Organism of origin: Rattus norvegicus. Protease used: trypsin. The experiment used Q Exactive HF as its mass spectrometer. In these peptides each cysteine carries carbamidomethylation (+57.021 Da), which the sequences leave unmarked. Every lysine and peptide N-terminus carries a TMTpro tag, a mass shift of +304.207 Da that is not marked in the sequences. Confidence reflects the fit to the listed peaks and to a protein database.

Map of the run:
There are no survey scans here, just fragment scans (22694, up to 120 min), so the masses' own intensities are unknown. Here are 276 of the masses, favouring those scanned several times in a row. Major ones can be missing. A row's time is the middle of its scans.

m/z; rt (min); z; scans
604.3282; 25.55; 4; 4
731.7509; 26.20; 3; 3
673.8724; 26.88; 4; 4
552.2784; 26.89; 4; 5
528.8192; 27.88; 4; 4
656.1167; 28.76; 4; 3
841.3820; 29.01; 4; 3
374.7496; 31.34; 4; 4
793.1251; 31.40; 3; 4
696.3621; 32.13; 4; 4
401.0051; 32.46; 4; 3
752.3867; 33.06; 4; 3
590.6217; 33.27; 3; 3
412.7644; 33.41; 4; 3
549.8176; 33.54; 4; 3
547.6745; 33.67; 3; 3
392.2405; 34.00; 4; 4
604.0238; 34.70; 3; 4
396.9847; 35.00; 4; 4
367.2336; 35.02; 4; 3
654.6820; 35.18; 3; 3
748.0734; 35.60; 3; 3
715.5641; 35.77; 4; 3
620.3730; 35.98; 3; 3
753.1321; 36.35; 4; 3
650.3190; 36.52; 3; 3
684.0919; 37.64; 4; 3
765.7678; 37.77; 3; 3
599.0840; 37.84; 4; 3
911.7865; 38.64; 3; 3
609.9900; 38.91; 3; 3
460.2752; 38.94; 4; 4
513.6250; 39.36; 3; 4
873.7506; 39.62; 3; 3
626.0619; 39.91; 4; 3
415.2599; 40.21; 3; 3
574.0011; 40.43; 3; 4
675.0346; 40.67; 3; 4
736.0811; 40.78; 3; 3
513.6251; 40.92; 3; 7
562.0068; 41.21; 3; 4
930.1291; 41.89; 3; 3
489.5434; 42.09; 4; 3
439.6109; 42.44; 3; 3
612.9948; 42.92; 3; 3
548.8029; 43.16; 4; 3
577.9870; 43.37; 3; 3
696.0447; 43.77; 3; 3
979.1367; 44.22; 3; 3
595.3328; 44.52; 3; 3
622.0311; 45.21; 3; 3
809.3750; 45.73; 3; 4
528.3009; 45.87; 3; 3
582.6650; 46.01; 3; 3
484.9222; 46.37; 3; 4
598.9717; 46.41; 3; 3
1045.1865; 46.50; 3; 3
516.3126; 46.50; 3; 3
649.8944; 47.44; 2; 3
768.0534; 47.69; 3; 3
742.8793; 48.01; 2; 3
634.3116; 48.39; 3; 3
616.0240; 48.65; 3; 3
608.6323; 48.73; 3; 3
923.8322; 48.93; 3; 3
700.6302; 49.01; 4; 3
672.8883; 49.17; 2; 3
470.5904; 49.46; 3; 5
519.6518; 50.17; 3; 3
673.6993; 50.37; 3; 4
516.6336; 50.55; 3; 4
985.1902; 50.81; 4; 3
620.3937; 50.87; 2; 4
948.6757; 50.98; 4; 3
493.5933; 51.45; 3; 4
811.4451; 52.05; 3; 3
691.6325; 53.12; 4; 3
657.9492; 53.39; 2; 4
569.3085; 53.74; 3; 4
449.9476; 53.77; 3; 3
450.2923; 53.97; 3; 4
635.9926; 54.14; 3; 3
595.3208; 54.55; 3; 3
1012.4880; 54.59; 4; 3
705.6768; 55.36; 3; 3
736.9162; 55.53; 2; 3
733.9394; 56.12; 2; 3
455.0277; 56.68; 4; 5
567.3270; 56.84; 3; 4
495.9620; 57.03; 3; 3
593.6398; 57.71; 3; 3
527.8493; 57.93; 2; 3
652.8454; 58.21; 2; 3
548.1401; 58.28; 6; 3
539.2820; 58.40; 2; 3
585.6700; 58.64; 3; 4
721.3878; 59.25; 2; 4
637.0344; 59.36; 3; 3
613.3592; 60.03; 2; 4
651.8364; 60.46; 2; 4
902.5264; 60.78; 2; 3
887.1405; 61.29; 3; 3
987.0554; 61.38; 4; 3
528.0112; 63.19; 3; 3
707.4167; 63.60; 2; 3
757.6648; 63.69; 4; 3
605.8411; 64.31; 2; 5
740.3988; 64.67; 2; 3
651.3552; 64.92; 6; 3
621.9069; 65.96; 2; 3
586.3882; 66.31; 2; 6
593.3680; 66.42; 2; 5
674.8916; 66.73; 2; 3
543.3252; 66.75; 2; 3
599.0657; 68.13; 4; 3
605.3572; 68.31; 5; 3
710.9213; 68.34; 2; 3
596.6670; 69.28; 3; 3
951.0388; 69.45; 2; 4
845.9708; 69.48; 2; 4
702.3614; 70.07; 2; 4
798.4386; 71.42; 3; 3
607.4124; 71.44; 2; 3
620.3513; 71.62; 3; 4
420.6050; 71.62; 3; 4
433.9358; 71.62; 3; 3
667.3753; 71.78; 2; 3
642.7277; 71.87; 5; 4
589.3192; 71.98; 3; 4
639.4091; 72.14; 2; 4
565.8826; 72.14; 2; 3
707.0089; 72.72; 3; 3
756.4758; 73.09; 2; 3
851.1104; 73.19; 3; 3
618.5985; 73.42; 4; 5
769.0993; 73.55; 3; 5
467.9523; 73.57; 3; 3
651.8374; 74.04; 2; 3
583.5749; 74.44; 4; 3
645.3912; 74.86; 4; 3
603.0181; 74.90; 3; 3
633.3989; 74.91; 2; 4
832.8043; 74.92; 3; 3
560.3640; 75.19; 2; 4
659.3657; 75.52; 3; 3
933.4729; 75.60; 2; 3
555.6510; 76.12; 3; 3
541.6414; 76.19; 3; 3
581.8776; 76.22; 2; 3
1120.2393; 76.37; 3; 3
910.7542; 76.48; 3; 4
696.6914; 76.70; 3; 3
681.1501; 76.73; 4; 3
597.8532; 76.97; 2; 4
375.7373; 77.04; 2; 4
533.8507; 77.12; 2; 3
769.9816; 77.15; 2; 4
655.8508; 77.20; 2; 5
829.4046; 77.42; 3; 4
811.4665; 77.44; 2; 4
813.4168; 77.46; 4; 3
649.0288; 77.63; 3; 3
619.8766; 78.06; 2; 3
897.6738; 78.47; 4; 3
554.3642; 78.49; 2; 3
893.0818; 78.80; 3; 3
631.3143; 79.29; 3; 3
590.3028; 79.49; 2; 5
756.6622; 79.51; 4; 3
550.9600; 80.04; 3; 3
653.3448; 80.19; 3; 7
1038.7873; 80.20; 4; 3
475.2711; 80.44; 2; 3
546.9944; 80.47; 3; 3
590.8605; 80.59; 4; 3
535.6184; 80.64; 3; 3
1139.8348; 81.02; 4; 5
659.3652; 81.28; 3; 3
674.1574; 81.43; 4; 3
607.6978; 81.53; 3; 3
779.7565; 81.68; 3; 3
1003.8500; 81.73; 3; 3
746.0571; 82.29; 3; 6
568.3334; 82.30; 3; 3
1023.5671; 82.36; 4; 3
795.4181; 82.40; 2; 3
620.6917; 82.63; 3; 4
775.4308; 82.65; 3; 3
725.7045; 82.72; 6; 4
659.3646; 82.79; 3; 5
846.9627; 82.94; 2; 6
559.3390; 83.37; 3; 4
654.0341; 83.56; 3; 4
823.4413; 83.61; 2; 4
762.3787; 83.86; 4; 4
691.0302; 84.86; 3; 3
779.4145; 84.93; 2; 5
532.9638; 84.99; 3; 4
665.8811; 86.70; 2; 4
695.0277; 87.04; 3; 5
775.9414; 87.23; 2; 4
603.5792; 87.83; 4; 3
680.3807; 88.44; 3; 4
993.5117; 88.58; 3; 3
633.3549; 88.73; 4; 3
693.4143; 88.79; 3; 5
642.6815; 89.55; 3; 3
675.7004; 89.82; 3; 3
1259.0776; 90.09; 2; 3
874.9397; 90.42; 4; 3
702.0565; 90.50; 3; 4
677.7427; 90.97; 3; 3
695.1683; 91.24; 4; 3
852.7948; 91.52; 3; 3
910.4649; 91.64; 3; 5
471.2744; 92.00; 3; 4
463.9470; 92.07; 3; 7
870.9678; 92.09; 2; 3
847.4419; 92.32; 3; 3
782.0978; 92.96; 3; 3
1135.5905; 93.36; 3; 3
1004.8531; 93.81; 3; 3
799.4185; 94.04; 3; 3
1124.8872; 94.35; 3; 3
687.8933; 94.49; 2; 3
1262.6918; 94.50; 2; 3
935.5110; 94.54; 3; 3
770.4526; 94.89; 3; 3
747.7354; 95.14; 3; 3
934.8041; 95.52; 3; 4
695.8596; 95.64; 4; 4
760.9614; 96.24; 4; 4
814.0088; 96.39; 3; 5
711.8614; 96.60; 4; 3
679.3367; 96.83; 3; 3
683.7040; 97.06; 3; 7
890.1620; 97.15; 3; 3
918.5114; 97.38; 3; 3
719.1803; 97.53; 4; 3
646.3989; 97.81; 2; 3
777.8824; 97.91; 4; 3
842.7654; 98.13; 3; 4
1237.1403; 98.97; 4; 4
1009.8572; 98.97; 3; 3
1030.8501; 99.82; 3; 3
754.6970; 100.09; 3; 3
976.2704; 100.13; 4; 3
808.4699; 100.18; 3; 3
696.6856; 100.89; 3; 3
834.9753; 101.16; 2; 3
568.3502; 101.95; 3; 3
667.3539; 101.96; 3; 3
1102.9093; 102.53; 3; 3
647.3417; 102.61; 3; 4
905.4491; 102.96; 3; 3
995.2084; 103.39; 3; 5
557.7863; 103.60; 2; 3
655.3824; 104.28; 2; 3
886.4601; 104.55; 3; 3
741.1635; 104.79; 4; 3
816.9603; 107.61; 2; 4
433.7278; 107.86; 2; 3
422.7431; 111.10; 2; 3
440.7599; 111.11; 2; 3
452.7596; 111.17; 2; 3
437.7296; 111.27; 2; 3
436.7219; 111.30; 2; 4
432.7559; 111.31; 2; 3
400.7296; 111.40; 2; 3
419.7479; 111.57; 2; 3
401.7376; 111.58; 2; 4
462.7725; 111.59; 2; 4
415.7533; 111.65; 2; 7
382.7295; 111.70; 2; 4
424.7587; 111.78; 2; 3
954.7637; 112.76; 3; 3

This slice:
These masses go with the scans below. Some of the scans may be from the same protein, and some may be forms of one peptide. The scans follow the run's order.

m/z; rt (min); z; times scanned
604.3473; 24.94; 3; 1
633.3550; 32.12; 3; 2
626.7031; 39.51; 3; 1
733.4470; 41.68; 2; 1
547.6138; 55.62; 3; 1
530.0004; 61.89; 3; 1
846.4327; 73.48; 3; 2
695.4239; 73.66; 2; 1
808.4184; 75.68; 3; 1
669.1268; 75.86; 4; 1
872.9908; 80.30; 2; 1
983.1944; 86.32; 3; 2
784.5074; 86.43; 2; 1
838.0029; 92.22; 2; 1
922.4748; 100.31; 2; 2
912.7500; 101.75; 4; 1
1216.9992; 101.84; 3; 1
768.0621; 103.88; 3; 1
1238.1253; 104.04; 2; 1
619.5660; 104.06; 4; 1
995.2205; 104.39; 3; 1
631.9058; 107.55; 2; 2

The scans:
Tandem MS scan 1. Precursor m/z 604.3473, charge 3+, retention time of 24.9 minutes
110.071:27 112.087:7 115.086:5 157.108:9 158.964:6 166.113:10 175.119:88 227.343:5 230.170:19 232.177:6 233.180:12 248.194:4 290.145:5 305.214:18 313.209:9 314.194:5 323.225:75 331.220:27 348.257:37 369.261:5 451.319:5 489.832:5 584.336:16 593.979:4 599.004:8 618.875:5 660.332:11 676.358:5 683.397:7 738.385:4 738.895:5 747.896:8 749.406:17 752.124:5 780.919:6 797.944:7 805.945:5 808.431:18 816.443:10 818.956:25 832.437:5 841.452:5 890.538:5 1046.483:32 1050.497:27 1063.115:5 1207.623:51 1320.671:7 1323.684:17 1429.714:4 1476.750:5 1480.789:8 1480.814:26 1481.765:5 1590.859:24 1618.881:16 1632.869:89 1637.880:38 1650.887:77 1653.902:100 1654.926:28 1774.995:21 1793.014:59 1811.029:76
Interpreted peaks:
  175.119 y1 +R
  331.220 y2 +R
  166.113 y2^2
  369.261 b1^2 +K
  489.832 b3^2 +LQ
  618.875 b5^2 +EE
  683.397 b6^2 +E
  1480.814 b7 +D
  818.956 b8^2 +R
  157.108 y1-H2O
  313.209 y2-H2O
  314.194 y2-NH3
  1811.029 p
  112.087 R-NH3 immonium
  305.214 intact tag
Sequence: KLQEEEDRR, firm, 99%

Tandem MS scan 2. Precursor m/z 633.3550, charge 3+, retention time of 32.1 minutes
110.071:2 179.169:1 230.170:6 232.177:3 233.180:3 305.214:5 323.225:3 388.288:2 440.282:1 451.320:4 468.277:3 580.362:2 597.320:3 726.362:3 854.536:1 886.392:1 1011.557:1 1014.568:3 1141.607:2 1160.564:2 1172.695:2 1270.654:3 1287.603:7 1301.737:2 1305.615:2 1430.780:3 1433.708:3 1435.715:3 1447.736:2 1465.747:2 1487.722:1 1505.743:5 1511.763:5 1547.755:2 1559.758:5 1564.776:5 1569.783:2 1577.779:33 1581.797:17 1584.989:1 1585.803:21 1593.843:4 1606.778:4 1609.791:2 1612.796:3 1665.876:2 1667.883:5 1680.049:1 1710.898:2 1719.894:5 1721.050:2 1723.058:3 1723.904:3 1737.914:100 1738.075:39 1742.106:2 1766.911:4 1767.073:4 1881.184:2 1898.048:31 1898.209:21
Interpreted peaks:
  451.320 y1 +K
  580.362 y2 +E
  1172.695 y4 +CK
  1301.737 y5 +E
  1430.780 y6 +E
  468.277 b1 +Y
  597.320 b2 +E
  726.362 b3 +E
  886.392 b4 +C
  1447.736 b6 +KE
  440.282 a1
  1898.048 p
  305.214 intact tag
Sequence: YEECKEK, good, 90%

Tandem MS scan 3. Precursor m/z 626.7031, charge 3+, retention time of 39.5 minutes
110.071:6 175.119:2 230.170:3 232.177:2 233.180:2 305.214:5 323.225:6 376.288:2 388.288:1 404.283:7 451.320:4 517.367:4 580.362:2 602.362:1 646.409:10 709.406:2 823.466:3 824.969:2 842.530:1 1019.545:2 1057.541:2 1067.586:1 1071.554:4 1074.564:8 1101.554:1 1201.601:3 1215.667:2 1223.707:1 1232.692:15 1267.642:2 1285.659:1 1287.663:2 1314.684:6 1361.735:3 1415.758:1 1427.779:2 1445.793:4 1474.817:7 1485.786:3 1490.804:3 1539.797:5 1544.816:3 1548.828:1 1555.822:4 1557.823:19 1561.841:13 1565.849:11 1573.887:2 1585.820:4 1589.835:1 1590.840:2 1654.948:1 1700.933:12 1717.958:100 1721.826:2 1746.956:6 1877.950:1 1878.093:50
Interpreted peaks:
  451.320 y1 +K
  580.362 y2 +E
  709.406 y3 +E
  1232.692 y8
  1361.735 y9 +E
  1474.817 y10 +I
  404.283 b1 +V
  517.367 b2 +I
  646.409 b3 +E
  842.530 b5 +PV
  1427.779 b10
  1019.545 y6-NH3
  1215.667 y8-NH3
  376.288 a1
  1878.093 p
  305.214 intact tag
Sequence: VIEPVGNREEK, firm, 99%

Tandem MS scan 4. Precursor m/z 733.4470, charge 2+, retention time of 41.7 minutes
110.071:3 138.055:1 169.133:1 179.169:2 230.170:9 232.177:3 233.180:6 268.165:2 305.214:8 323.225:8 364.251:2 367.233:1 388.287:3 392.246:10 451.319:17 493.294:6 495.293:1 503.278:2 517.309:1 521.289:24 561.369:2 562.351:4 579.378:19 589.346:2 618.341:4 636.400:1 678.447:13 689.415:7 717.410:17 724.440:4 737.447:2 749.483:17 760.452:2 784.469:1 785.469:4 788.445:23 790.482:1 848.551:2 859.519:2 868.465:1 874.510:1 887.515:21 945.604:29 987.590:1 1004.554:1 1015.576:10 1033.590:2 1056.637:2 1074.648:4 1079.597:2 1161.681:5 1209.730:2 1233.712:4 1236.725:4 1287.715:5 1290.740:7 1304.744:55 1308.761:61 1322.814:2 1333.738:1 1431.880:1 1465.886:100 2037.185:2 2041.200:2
Interpreted peaks:
  451.319 y1 +K
  579.378 y2 +Q
  678.447 y3 +V
  749.483 y4 +A
  848.551 y5 +V
  945.604 y6 +P
  1074.648 y7 +E
  392.246 b1 +S
  521.289 b2 +E
  618.341 b3 +P
  717.410 b4 +V
  788.445 b5 +A
  887.515 b6 +V
  1015.576 b7 +Q
  561.369 y2-H2O
  562.351 y2-NH3
  1056.637 y7-H2O
  503.278 b2-H2O
  364.251 a1
  493.294 a2
  689.415 a4
  760.452 a5
  859.519 a6
  724.440 p-H2O^2
  1465.886 p
  268.165 int. PVA
  367.233 int. PVAV
  495.293 int. PVAVQ
  305.214 intact tag
Sequence: SEPVAVQK, firm, 99%

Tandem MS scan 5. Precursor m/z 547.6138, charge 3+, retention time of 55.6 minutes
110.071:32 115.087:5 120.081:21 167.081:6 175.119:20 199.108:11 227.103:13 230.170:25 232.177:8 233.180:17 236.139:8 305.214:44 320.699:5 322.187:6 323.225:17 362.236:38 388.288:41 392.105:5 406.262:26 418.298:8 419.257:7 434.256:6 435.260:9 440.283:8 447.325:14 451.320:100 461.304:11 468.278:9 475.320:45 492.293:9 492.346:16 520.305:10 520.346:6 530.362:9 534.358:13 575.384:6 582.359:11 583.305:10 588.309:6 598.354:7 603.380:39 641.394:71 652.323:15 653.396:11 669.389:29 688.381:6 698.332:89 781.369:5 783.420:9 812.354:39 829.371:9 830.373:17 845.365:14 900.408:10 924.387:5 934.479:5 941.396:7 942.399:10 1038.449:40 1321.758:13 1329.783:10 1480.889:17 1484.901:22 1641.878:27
Interpreted peaks:
  175.119 y1 +R
  322.187 y2 +F
  492.293 y4 +AV
  652.323 y5 +C
  812.354 y6 +C
  941.396 y7 +E
  1038.449 y8 +P
  362.236 b1 +G
  475.320 b2 +L
  603.380 b3 +Q
  447.325 a2
  575.384 a3
  392.105 int. CCA
  120.081 F immonium
  305.214 intact tag
Sequence: GLQPECCAVFR, firm, 99%

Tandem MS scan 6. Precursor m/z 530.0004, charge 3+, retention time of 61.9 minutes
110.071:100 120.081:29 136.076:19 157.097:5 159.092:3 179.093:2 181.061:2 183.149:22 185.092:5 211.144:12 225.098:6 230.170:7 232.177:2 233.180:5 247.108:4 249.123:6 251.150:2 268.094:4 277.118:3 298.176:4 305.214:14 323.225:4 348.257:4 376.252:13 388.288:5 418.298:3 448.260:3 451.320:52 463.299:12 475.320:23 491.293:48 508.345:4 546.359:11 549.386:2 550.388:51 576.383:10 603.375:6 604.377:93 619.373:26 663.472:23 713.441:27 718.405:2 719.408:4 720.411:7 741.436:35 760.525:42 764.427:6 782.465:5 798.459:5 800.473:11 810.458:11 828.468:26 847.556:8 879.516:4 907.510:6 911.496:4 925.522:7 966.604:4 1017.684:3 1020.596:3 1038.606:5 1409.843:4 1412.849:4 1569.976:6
Interpreted peaks:
  451.320 y1 +K
  550.388 y2 +V
  663.472 y3 +L
  760.525 y4 +P
  847.556 y5 +S
  491.293 b1 +W
  604.377 b2 +L
  741.436 b3 +H
  828.468 b4 +S
  925.522 b5 +P
  1038.606 b6 +L
  966.604 y6-H2O
  810.458 b4-H2O
  907.510 b5-H2O
  1020.596 b6-H2O
  463.299 a1
  576.383 a2
  713.441 a3
  800.473 a4
  157.097 int. SP-CO
  183.149 int. PL-CO
  185.092 int. SP
  211.144 int. PL
  225.098 int. HS
  251.150 int. LH
  298.176 int. SPL
  110.071 H immonium
  159.092 W immonium
  305.214 intact tag
Sequence: WLHSPLVK, firm, 99%

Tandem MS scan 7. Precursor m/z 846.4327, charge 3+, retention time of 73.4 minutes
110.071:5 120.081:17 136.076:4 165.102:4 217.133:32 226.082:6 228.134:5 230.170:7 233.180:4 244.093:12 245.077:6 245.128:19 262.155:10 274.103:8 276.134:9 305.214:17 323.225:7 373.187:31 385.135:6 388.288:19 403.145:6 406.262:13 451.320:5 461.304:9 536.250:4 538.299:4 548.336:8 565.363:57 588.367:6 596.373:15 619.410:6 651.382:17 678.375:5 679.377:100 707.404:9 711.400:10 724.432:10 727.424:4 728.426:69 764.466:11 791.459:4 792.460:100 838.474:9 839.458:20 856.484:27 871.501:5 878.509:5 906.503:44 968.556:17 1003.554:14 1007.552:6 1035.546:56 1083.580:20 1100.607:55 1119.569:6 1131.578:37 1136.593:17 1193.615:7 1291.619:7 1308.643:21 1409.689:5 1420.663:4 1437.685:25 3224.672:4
Interpreted peaks:
  565.363 y2 +KN
  728.426 y3 +Y
  856.484 y4 +Q
  1003.554 y5 +F
  1100.607 y6 +P
  406.262 b1 +T
  679.377 b3 +CL
  792.460 b4 +L
  906.503 b5 +N
  1035.546 b6 +E
  1136.593 b7 +T
  1193.615 b8 +G
  1308.643 b9 +D
  1437.685 b10 +E
  548.336 y2-NH3
  711.400 y3-NH3
  838.474 y4-H2O
  839.458 y4-NH3
  1083.580 y6-NH3
  1119.569 b7-NH3
  1291.619 b9-NH3
  1420.663 b10-NH3
  538.299 a2
  651.382 a3
  764.466 a4
  878.509 a5
  1007.552 a6
  1409.689 a10
  217.133 int. PF-CO
  226.082 int. NE-H2O
  228.134 int. LN
  244.093 int. NE
  245.077 int. DE
  245.128 int. PF
  274.103 int. TGD
  276.134 int. FQ
  373.187 int. PFQ
  403.145 int. ETGD
  536.250 int. PFQY
  596.373 int. YK
  724.432 int. QYK
  871.501 int. FQYK
  968.556 int. PFQYK
  120.081 F immonium
  136.076 Y immonium
  305.214 intact tag
Sequence: TCLLNETGDEPFQYKN, firm, 99%

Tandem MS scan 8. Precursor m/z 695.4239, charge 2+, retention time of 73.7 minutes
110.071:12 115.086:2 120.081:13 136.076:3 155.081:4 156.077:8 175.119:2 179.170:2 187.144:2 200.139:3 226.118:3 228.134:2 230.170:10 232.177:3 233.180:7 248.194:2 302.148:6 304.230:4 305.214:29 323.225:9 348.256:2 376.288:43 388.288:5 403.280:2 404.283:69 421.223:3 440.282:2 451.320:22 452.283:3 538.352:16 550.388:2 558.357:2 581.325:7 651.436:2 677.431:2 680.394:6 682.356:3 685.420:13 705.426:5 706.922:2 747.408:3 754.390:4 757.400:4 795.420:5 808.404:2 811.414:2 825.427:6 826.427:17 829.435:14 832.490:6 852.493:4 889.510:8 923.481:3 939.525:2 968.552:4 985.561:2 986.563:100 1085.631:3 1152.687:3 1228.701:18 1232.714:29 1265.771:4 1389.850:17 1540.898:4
Interpreted peaks:
  451.320 y1 +K
  538.352 y2 +S
  685.420 y3 +F
  832.490 y4 +F
  889.510 y5 +G
  986.563 y6 +P
  404.283 b1 +V
  558.357 b3 +PG
  705.426 b4 +F
  852.493 b5 +F
  939.525 b6 +S
  968.552 y6-H2O
  376.288 a1
  677.431 a4
  155.081 int. PG
  302.148 int. PGF
  120.081 F immonium
  305.214 intact tag
Sequence: VPGFFSK, firm, 99%

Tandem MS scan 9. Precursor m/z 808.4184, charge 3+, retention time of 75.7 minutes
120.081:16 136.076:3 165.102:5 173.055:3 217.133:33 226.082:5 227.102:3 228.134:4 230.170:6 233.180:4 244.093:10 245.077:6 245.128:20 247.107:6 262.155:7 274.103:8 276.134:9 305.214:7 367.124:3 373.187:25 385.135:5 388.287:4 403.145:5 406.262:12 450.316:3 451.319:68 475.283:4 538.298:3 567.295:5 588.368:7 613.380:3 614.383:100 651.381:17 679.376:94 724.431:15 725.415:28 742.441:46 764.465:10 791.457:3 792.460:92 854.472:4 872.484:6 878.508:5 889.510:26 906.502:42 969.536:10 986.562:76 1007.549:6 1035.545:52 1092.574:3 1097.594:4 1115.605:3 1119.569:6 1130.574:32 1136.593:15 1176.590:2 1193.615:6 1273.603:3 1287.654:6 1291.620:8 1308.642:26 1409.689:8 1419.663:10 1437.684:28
Against scan 7, this peptide measures about 114.04 Da lighter. Recurring here: that scan's b3, b4, b5, b6, b7, b8, b9 and b10. Shifted by that mass: scan 7's y2 to 451.319 (y1 here), y3 to 614.383 (y2 here), y4 to 742.441 (y3 here), y5 to 889.510 (y4 here), y6 to 986.562 (y5 here).
Interpreted peaks:
  451.319 y1 +K
  614.383 y2 +Y
  742.441 y3 +Q
  889.510 y4 +F
  986.562 y5 +P
  1115.605 y6 +E
  1287.654 y8 +GD
  406.262 b1 +T
  679.376 b3 +CL
  792.460 b4 +L
  906.502 b5 +N
  1035.545 b6 +E
  1136.593 b7 +T
  1193.615 b8 +G
  1308.642 b9 +D
  1437.684 b10 +E
  724.431 y3-H2O
  725.415 y3-NH3
  872.484 y4-NH3
  969.536 y5-NH3
  1097.594 y6-H2O
  1119.569 b7-NH3
  1176.590 b8-NH3
  1291.620 b9-NH3
  1419.663 b10-H2O
  538.298 a2
  651.381 a3
  764.465 a4
  878.508 a5
  1007.549 a6
  1409.689 a10
  173.055 int. GD
  217.133 int. PF-CO
  226.082 int. NE-H2O
  227.102 int. EP
  228.134 int. LN
  244.093 int. NE
  245.077 int. DE
  245.128 int. PF
  274.103 int. TGD
  276.134 int. FQ
  373.187 int. PFQ
  403.145 int. ETGD
  120.081 F immonium
  136.076 Y immonium
  305.214 intact tag
Sequence: TCLLNETGDEPFQYK, firm, 99%

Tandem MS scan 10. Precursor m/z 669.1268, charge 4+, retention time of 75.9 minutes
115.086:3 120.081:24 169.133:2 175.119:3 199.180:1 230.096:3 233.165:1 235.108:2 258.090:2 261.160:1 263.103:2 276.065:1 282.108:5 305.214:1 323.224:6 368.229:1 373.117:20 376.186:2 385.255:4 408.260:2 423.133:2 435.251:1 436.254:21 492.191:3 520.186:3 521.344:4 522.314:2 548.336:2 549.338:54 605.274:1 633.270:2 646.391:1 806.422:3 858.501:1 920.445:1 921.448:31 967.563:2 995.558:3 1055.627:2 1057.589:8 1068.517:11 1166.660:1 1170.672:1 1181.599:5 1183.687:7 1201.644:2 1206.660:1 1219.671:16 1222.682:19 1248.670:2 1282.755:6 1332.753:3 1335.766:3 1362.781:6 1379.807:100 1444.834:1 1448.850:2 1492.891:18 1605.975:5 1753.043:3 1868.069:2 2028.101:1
Interpreted peaks: none made
Sequence: none found

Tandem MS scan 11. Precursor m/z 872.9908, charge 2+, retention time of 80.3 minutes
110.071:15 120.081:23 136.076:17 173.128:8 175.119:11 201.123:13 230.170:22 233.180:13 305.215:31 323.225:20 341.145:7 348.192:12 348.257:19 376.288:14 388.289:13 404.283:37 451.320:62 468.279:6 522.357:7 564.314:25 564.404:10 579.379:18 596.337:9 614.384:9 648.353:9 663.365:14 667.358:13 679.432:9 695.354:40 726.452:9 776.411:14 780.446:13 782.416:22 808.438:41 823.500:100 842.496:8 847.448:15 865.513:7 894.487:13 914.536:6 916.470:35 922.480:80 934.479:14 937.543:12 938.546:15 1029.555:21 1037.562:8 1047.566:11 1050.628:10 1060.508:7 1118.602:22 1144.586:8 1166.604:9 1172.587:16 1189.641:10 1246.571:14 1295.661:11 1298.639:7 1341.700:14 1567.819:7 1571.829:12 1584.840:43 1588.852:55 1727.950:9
Interpreted peaks:
  451.320 y1 +K
  579.379 y2 +Q
  726.452 y3 +F
  823.500 y4 +P
  937.543 y5 +N
  1050.628 y6 +L
  1341.700 y8 +CM
  404.283 b1 +V
  564.314 b2 +C
  695.354 b3 +M
  808.438 b4 +L
  922.480 b5 +N
  1166.604 b7 +PF
  376.288 a1
  667.358 a3
  780.446 a4
  894.487 a5
  120.081 F immonium
  305.215 intact tag
Sequence: VCMLNPFQK, firm, 99%

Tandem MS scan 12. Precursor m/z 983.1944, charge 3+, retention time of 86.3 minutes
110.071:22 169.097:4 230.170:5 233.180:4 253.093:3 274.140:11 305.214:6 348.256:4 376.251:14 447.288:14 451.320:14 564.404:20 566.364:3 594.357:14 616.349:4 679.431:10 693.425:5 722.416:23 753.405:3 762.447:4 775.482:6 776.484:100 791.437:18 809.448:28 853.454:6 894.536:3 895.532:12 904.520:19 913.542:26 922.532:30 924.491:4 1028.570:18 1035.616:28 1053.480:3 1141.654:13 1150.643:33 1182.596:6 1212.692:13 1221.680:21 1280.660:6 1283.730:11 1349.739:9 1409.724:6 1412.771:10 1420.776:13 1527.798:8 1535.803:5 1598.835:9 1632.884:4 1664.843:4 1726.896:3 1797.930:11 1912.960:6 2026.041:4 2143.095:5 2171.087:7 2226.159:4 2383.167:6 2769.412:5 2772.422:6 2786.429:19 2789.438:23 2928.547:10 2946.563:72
Interpreted peaks:
  451.320 y1 +K
  564.404 y2 +L
  679.431 y3 +D
  776.484 y4 +P
  913.542 y5 +H
  1028.570 y6 +D
  1141.654 y7 +L
  1212.692 y8 +A
  1283.730 y9 +A
  1412.771 y10 +E
  1527.798 y11 +D
  1598.835 y12 +A
  1726.896 y13 +Q
  1797.930 y14 +A
  1912.960 y15 +D
  2026.041 y16 +L
  2226.159 y18 +SL
  376.251 b1 +A
  447.288 b2 +A
  594.357 b3 +F
  722.416 b4 +Q
  809.448 b5 +S
  922.532 b6 +L
  1035.616 b7 +L
  1150.643 b8 +D
  1221.680 b9 +A
  1349.739 b10 +Q
  1420.776 b11 +A
  1535.803 b12 +D
  1664.843 b13 +E
  895.532 y5-H2O
  791.437 b5-H2O
  904.520 b6-H2O
  348.256 a1
  566.364 a3
  894.536 a6
  253.093 int. DH
  110.071 H immonium
  305.214 intact tag
Sequence: AAFQSLLDAQADEAALDHPDLK, firm, 99%

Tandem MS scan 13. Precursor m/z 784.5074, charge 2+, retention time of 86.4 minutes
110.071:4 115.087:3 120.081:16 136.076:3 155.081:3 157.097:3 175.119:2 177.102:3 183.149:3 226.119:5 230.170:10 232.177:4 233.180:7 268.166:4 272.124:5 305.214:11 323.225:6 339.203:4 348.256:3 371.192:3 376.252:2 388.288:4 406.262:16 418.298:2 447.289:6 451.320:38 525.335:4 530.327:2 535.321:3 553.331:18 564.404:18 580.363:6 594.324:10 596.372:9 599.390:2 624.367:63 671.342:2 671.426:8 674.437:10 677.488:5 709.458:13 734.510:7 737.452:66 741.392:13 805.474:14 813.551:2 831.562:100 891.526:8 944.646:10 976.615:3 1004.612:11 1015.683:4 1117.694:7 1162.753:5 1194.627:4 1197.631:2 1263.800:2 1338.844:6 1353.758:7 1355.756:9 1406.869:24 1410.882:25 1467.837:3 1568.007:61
Interpreted peaks:
  451.320 y1 +K
  564.404 y2 +I
  677.488 y3 +I
  734.510 y4 +G
  831.562 y5 +P
  944.646 y6 +L
  1015.683 y7 +A
  1162.753 y8 +F
  406.262 b1 +T
  553.331 b2 +F
  624.367 b3 +A
  737.452 b4 +L
  891.526 b6 +PG
  1004.612 b7 +I
  1117.694 b8 +I
  535.321 b2-H2O
  525.335 a2
  596.372 a3
  709.458 a4
  976.615 a7
  1568.007 p
  155.081 int. PG
  268.166 int. LPG
  339.203 int. ALPG
  120.081 F immonium
  305.214 intact tag
Sequence: TFALPGIIK, firm, 99%

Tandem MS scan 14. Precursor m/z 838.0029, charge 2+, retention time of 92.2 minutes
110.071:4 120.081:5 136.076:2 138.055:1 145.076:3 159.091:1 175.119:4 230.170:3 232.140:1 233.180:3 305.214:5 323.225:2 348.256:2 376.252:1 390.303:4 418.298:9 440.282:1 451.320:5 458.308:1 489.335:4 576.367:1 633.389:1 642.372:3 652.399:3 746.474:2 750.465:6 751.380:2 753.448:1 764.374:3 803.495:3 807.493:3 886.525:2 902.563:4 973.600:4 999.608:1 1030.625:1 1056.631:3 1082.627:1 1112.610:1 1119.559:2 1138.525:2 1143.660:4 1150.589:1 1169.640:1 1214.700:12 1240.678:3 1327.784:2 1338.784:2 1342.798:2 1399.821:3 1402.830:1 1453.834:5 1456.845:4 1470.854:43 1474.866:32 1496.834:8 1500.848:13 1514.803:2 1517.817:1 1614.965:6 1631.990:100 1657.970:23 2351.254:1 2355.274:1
Interpreted peaks: none made
Sequence: no reliable match

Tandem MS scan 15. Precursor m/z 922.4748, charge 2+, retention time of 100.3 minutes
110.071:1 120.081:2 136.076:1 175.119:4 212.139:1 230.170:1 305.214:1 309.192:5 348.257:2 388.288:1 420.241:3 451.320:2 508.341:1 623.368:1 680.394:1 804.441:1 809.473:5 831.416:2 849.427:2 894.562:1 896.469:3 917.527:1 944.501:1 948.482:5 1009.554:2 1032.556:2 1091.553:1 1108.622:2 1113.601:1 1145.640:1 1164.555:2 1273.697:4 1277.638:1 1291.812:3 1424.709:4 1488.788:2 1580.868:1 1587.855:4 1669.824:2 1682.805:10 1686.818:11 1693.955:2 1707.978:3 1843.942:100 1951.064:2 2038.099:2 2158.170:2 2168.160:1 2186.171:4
Interpreted peaks:
  175.119 y1 +R
  948.482 y8
  1164.555 y10 +TD
  1277.638 y11 +L
  1424.709 y12 +F
  420.241 b1 +D
  680.394 b3 +FL
  896.469 b5 +TD
  1009.554 b6 +L
  1108.622 b7 +V
  1669.824 b12
  1843.942 p
  120.081 F immonium
  305.214 intact tag
Sequence: DFLTDLVMSEVDR, good, 90%

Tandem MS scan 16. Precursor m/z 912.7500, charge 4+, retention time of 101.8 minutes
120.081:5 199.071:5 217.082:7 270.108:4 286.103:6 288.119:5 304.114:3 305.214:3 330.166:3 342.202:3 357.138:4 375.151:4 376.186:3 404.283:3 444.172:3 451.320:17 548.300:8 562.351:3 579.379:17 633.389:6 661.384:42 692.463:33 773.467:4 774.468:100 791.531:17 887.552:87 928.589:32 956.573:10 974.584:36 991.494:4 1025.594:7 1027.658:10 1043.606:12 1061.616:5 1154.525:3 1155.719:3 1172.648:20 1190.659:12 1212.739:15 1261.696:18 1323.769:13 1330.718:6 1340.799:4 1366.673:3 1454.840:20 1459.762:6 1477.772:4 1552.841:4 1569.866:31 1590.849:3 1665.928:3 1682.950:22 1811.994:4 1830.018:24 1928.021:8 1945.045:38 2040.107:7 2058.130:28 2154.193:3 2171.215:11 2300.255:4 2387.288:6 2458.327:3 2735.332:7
Interpreted peaks:
  451.320 y1 +K
  579.379 y2 +Q
  692.463 y3 +I
  791.531 y4 +V
  928.589 y5 +H
  1027.658 y6 +V
  1155.719 y7 +Q
  1212.739 y8 +G
  1340.799 y9 +Q
  1454.840 y10 +N
  1569.866 y11 +D
  1682.950 y12 +I
  1830.018 y13 +F
  1945.045 y14 +D
  2058.130 y15 +L
  2171.215 y16 +L
  2300.255 y17 +E
  2387.288 y18 +S
  2458.327 y19 +A
  548.300 b3 +GEG
  661.384 b4 +I
  774.468 b5 +L
  887.552 b6 +I
  974.584 b7 +S
  1061.616 b8 +S
  1190.659 b9 +E
  1261.696 b10 +A
  1477.772 b12 +SE
  1590.849 b13 +L
  562.351 y2-NH3
  1323.769 y9-NH3
  1552.841 y11-NH3
  1665.928 y12-NH3
  1811.994 y13-H2O
  1928.021 y14-NH3
  2040.107 y15-H2O
  2154.193 y16-NH3
  956.573 b7-H2O
  1043.606 b8-H2O
  1172.648 b9-H2O
  1330.718 b11-H2O
  1459.762 b12-H2O
  633.389 a4
  199.071 int. SE-H2O
  217.082 int. SE
  270.108 int. SEA-H2O
  286.103 int. SSE-H2O
  288.119 int. SEA
  304.114 int. SSE
  330.166 int. SEL
  342.202 int. LLD
  375.151 int. SSEA
  376.186 int. LDF
  120.081 F immonium
  305.214 intact tag
Sequence: GEGILISSEASELLDFIDNQGQVHVIQK, firm, 99%

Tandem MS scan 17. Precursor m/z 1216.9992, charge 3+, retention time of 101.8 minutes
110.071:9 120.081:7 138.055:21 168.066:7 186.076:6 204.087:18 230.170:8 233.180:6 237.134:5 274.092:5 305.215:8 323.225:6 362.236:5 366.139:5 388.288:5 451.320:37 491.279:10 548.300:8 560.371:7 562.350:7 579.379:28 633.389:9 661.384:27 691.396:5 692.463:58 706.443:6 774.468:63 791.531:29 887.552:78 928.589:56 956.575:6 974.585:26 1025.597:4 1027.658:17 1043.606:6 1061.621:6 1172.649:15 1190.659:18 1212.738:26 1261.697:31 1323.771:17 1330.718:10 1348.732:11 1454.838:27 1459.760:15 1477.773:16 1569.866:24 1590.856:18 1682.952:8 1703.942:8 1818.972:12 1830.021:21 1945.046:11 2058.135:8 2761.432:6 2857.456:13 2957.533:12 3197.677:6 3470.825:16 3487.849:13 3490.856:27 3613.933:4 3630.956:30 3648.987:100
Interpreted peaks:
  451.320 y1 +K
  579.379 y2 +Q
  692.463 y3 +I
  791.531 y4 +V
  928.589 y5 +H
  1027.658 y6 +V
  1212.738 y8 +GQ
  1454.838 y10 +NQ
  1569.866 y11 +D
  1682.952 y12 +I
  1830.021 y13 +F
  1945.046 y14 +D
  2058.135 y15 +L
  2761.432 y22
  362.236 b1 +G
  491.279 b2 +E
  548.300 b3 +G
  661.384 b4 +I
  774.468 b5 +L
  887.552 b6 +I
  974.585 b7 +S
  1061.621 b8 +S
  1190.659 b9 +E
  1261.697 b10 +A
  1348.732 b11 +S
  1477.773 b12 +E
  1590.856 b13 +L
  1703.942 b14 +L
  1818.972 b15 +D
  2857.456 b24
  3197.677 b27 +VIQ
  562.350 y2-NH3
  1323.771 y9-NH3
  956.575 b7-H2O
  1043.606 b8-H2O
  1172.649 b9-H2O
  1330.718 b11-H2O
  1459.760 b12-H2O
  633.389 a4
  237.134 int. VH
  110.071 H immonium
  120.081 F immonium
  305.215 intact tag
Sequence: GEGILISSEASELLDFIDNQGQVHVIQK isolated at M+1, firm, 99%

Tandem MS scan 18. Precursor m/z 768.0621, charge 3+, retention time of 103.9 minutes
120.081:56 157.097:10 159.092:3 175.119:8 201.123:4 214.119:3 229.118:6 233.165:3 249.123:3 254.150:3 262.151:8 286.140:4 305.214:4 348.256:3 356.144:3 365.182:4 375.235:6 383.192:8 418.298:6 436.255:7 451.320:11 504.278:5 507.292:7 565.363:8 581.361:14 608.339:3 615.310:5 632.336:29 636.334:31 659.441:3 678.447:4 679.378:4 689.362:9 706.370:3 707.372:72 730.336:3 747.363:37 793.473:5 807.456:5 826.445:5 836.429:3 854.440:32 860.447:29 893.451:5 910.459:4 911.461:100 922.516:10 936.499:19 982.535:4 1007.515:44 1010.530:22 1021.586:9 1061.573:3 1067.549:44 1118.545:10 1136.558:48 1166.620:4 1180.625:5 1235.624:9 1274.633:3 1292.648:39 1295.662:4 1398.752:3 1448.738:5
Interpreted peaks:
  175.119 y1 +R
  262.151 y2 +S
  375.235 y3 +L
  504.278 y4 +E
  632.336 y5 +Q
  747.363 y6 +D
  860.447 y7 +I
  1007.515 y8 +F
  1136.558 y9 +E
  1235.624 y10 +V
  1292.648 y11 +G
  1448.738 y13 +GV
  436.255 b1 +M
  507.292 b2 +A
  636.334 b3 +E
  707.372 b4 +A
  854.440 b5 +F
  911.461 b6 +G
  1010.530 b7 +V
  1067.549 b8 +G
  1166.620 b9 +V
  1295.662 b10 +E
  615.310 y5-NH3
  730.336 y6-NH3
  365.182 y6-H2O^2
  1118.545 y9-H2O
  1274.633 y11-H2O
  689.362 b4-H2O
  836.429 b5-H2O
  893.451 b6-H2O
  608.339 a3
  679.378 a4
  826.445 a5
  982.535 a7
  157.097 int. GV
  201.123 int. LS
  214.119 int. GVG
  229.118 int. VE
  286.140 int. GVE
  120.081 F immonium
  305.214 intact tag
Sequence: MAEAFGVGVEFIDQELSR, firm, 99%

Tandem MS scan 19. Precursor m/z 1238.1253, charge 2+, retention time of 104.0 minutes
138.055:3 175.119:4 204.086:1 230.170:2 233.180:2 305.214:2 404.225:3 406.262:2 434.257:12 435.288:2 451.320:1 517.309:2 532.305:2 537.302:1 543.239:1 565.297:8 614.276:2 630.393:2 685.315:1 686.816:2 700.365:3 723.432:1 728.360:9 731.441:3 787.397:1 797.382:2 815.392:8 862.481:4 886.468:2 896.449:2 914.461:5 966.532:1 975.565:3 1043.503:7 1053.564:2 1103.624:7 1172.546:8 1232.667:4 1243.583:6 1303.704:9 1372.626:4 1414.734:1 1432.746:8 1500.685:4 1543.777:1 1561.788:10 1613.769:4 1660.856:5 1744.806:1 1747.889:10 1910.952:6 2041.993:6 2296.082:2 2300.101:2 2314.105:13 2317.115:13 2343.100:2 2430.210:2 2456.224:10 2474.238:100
Interpreted peaks:
  175.119 y1 +R
  404.225 y4 +SAA
  517.309 y5 +I
  630.393 y6 +L
  731.441 y7 +T
  862.481 y8 +M
  975.565 y9 +L
  1103.624 y10 +Q
  1232.667 y11 +E
  1303.704 y12 +A
  1432.746 y13 +E
  1561.788 y14 +E
  1660.856 y15 +V
  1747.889 y16 +S
  1910.952 y17 +Y
  2041.993 y18 +M
  434.257 b1 +E
  565.297 b2 +M
  728.360 b3 +Y
  815.392 b4 +S
  914.461 b5 +V
  1043.503 b6 +E
  1172.546 b7 +E
  1243.583 b8 +A
  1372.626 b9 +E
  1500.685 b10 +Q
  1613.769 b11 +L
  1744.806 b12 +M
  1414.734 y13-H2O
  1543.777 y14-H2O
  797.382 b4-H2O
  896.449 b5-H2O
  406.262 a1
  537.302 a2
  700.365 a3
  787.397 a4
  886.468 a5
  305.214 intact tag
Sequence: EMYSVEEAEQLMTLISAAR, firm, 99%

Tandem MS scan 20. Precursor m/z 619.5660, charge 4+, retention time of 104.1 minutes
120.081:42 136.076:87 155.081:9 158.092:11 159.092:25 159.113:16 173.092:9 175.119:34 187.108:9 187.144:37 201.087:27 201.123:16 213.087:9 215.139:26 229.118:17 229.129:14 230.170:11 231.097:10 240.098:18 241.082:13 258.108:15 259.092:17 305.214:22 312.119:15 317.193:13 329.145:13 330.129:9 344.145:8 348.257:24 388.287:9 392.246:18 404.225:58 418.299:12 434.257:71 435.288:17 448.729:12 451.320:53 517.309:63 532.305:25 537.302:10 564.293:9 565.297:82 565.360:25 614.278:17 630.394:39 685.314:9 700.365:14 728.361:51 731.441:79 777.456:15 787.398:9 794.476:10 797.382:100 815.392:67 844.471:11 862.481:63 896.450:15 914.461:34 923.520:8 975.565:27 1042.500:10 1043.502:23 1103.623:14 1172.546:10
The same neutral mass as scan 19, in a different charge state and at about the same time. The peaks in common include that scan's y1, y4, y5, y6, y7, y8, y9 and y10.
Interpreted peaks:
  175.119 y1 +R
  317.193 y3 +AA
  404.225 y4 +S
  517.309 y5 +I
  630.394 y6 +L
  731.441 y7 +T
  862.481 y8 +M
  975.565 y9 +L
  1103.623 y10 +Q
  434.257 b1 +E
  565.297 b2 +M
  728.361 b3 +Y
  815.392 b4 +S
  914.461 b5 +V
  1043.502 b6 +E
  1172.546 b7 +E
  158.092 y1-NH3
  229.129 y2-NH3
  844.471 y8-H2O
  797.382 b4-H2O
  896.450 b5-H2O
  537.302 a2
  700.365 a3
  787.398 a4
  159.113 int. SV-CO
  173.092 int. EA-CO
  187.108 int. SV
  187.144 int. TL-CO
  201.087 int. EA
  201.123 int. IS
  215.139 int. TL
  229.118 int. VE
  231.097 int. EE-CO
  240.098 int. EQ-H2O
  241.082 int. EE-H2O
  258.108 int. EQ
  259.092 int. EE
  312.119 int. EEA-H2O
  329.145 int. AEQ
  330.129 int. EEA
  136.076 Y immonium
  305.214 intact tag
Sequence: EMYSVEEAEQLMTLISAAR, firm, 99%

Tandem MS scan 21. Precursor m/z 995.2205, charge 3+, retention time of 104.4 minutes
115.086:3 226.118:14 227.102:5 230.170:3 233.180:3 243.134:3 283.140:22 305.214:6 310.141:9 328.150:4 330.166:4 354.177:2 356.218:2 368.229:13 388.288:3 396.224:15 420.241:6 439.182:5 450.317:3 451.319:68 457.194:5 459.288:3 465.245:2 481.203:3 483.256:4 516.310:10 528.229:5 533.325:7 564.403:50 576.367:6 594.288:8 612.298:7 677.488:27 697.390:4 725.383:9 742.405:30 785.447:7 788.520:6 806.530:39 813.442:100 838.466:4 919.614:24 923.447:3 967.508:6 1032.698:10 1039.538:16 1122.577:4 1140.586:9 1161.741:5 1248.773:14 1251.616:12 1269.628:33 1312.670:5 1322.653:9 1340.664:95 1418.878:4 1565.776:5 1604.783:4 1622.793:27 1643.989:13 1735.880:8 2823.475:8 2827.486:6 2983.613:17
Interpreted peaks:
  451.319 y1 +K
  564.403 y2 +L
  677.488 y3 +L
  806.530 y4 +E
  919.614 y5 +I
  1032.698 y6 +L
  1161.741 y7 +E
  1248.773 y8 +S
  1418.878 y10 +GI
  1643.989 y12 +PQ
  459.288 b2 +PG
  516.310 b3 +G
  742.405 b5 +PE
  813.442 b6 +A
  1039.538 b8 +PE
  1140.586 b9 +T
  1269.628 b10 +E
  1340.664 b11 +A
  1565.776 b13 +PQ
  1622.793 b14 +G
  1735.880 b15 +I
  788.520 y4-H2O
  1122.577 b9-H2O
  1251.616 b10-H2O
  1322.653 b11-H2O
  1604.783 b14-H2O
  785.447 a6
  1312.670 a11
  226.118 int. PQ
  227.102 int. PE
  243.134 int. EL
  283.140 int. PQG
  310.141 int. PET-H2O
  328.150 int. PET
  330.166 int. ISE
  354.177 int. APQG
  356.218 int. ELI
  396.224 int. PQGI
  457.194 int. PETE
  483.256 int. PQGIS
  528.229 int. PETEA
  612.298 int. PQGISE
  305.214 intact tag
Sequence: PGGPEAPETEAPQGISELIELLK, firm, 99%

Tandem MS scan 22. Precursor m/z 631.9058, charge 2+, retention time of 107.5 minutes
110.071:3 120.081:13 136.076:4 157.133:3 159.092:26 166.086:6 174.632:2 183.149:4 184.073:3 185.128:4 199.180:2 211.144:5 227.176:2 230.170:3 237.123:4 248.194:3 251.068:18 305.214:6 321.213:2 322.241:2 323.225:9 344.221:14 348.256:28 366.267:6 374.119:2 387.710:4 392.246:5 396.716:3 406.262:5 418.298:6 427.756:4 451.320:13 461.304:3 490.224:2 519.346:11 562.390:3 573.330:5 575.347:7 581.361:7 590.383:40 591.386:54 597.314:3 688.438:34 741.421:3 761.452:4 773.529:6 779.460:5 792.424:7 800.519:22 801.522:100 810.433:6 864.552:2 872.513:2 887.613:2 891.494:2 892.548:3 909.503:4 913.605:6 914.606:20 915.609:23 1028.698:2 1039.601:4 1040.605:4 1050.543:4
Interpreted peaks:
  166.086 y1 +F
  237.123 y2 +A
  406.262 b1 +T
  519.346 b2 +L
  590.383 b3 +A
  800.519 b5 +PL
  913.605 b6 +L
  562.390 a3
  120.081 F immonium
  305.214 intact tag
Sequence: TLAPLLLAF, firm, 99%

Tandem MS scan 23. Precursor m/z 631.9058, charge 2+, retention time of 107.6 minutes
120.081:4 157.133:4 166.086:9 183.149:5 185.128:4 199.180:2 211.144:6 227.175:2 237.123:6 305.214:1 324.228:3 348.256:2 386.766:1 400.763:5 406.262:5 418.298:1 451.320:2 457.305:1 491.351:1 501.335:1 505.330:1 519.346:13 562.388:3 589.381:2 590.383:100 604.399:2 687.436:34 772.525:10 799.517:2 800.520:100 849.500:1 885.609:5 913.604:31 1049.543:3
The same precursor as scan 22 and at about the same time. Shared peaks include scan 22's b1, b2, b3, b5, b6, y1 and y2.
Interpreted peaks:
  166.086 y1 +F
  237.123 y2 +A
  406.262 b1 +T
  519.346 b2 +L
  590.383 b3 +A
  687.436 b4 +P
  800.520 b5 +L
  913.604 b6 +L
  501.335 b2-H2O
  491.351 a2
  562.388 a3
  772.525 a5
  885.609 a6
  157.133 int. LA-CO
  183.149 int. PL-CO
  185.128 int. LA
  199.180 int. LL-CO
  211.144 int. PL
  227.175 int. LL
  324.228 int. PLL
  120.081 F immonium
  305.214 intact tag
Sequence: TLAPLLLAF, firm, 99%

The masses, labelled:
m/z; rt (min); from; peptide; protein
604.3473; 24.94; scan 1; KLQEEEDRR; Mindy2
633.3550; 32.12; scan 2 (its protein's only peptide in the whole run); YEECKEK; Gspt1 (rests on one peptide)
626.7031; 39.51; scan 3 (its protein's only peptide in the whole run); VIEPVGNREEK; Pik3ca (rests on one peptide)
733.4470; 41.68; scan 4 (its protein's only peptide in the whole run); SEPVAVQK; Pdlim5 (rests on one peptide)
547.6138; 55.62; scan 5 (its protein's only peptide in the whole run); GLQPECCAVFR; Raf1 (rests on one peptide)
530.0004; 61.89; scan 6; WLHSPLVK; Gnl3l
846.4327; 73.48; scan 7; TCLLNETGDEPFQYKN; Glul
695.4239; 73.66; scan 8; VPGFFSK; Rasal2
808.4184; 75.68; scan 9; TCLLNETGDEPFQYK; Glul
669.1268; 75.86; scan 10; not assigned; -
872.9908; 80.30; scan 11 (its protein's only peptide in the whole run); VCMLNPFQK; Ednrb (rests on one peptide)
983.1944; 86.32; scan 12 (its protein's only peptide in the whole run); AAFQSLLDAQADEAALDHPDLK; Commd3 (rests on one peptide)
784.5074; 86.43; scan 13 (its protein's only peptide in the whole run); TFALPGIIK; Fcho2 (rests on one peptide)
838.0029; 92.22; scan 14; not assigned; -
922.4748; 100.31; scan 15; DFLTDLVMSEVDR; Rasal2
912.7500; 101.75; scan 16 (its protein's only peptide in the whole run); GEGILISSEASELLDFIDNQGQVHVIQK; Ttl (rests on one peptide)
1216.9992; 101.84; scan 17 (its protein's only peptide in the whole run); GEGILISSEASELLDFIDNQGQVHVIQK isolated at M+1; Ttl (rests on one peptide)
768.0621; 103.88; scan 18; MAEAFGVGVEFIDQELSR; Psmd6
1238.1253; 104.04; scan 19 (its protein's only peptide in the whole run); EMYSVEEAEQLMTLISAAR; Oga (rests on one peptide)
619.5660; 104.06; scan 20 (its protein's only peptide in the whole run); EMYSVEEAEQLMTLISAAR; Oga (rests on one peptide)
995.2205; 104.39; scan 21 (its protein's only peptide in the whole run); PGGPEAPETEAPQGISELIELLK; Eefsec (rests on one peptide)
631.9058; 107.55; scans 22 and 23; TLAPLLLAF; Rangap1

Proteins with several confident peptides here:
- Scans 7 and 9: 2 peptides of Glutamine synthetase (Glul, P09606). These scans cover residues 358-373 of its 373 residues.
- Scans 8 and 15: 2 peptides of RAS protein activator like 2 (Rasal2, A0A8I6ABU3). These scans cover residues 186-192 and 494-506 of its 1332 residues.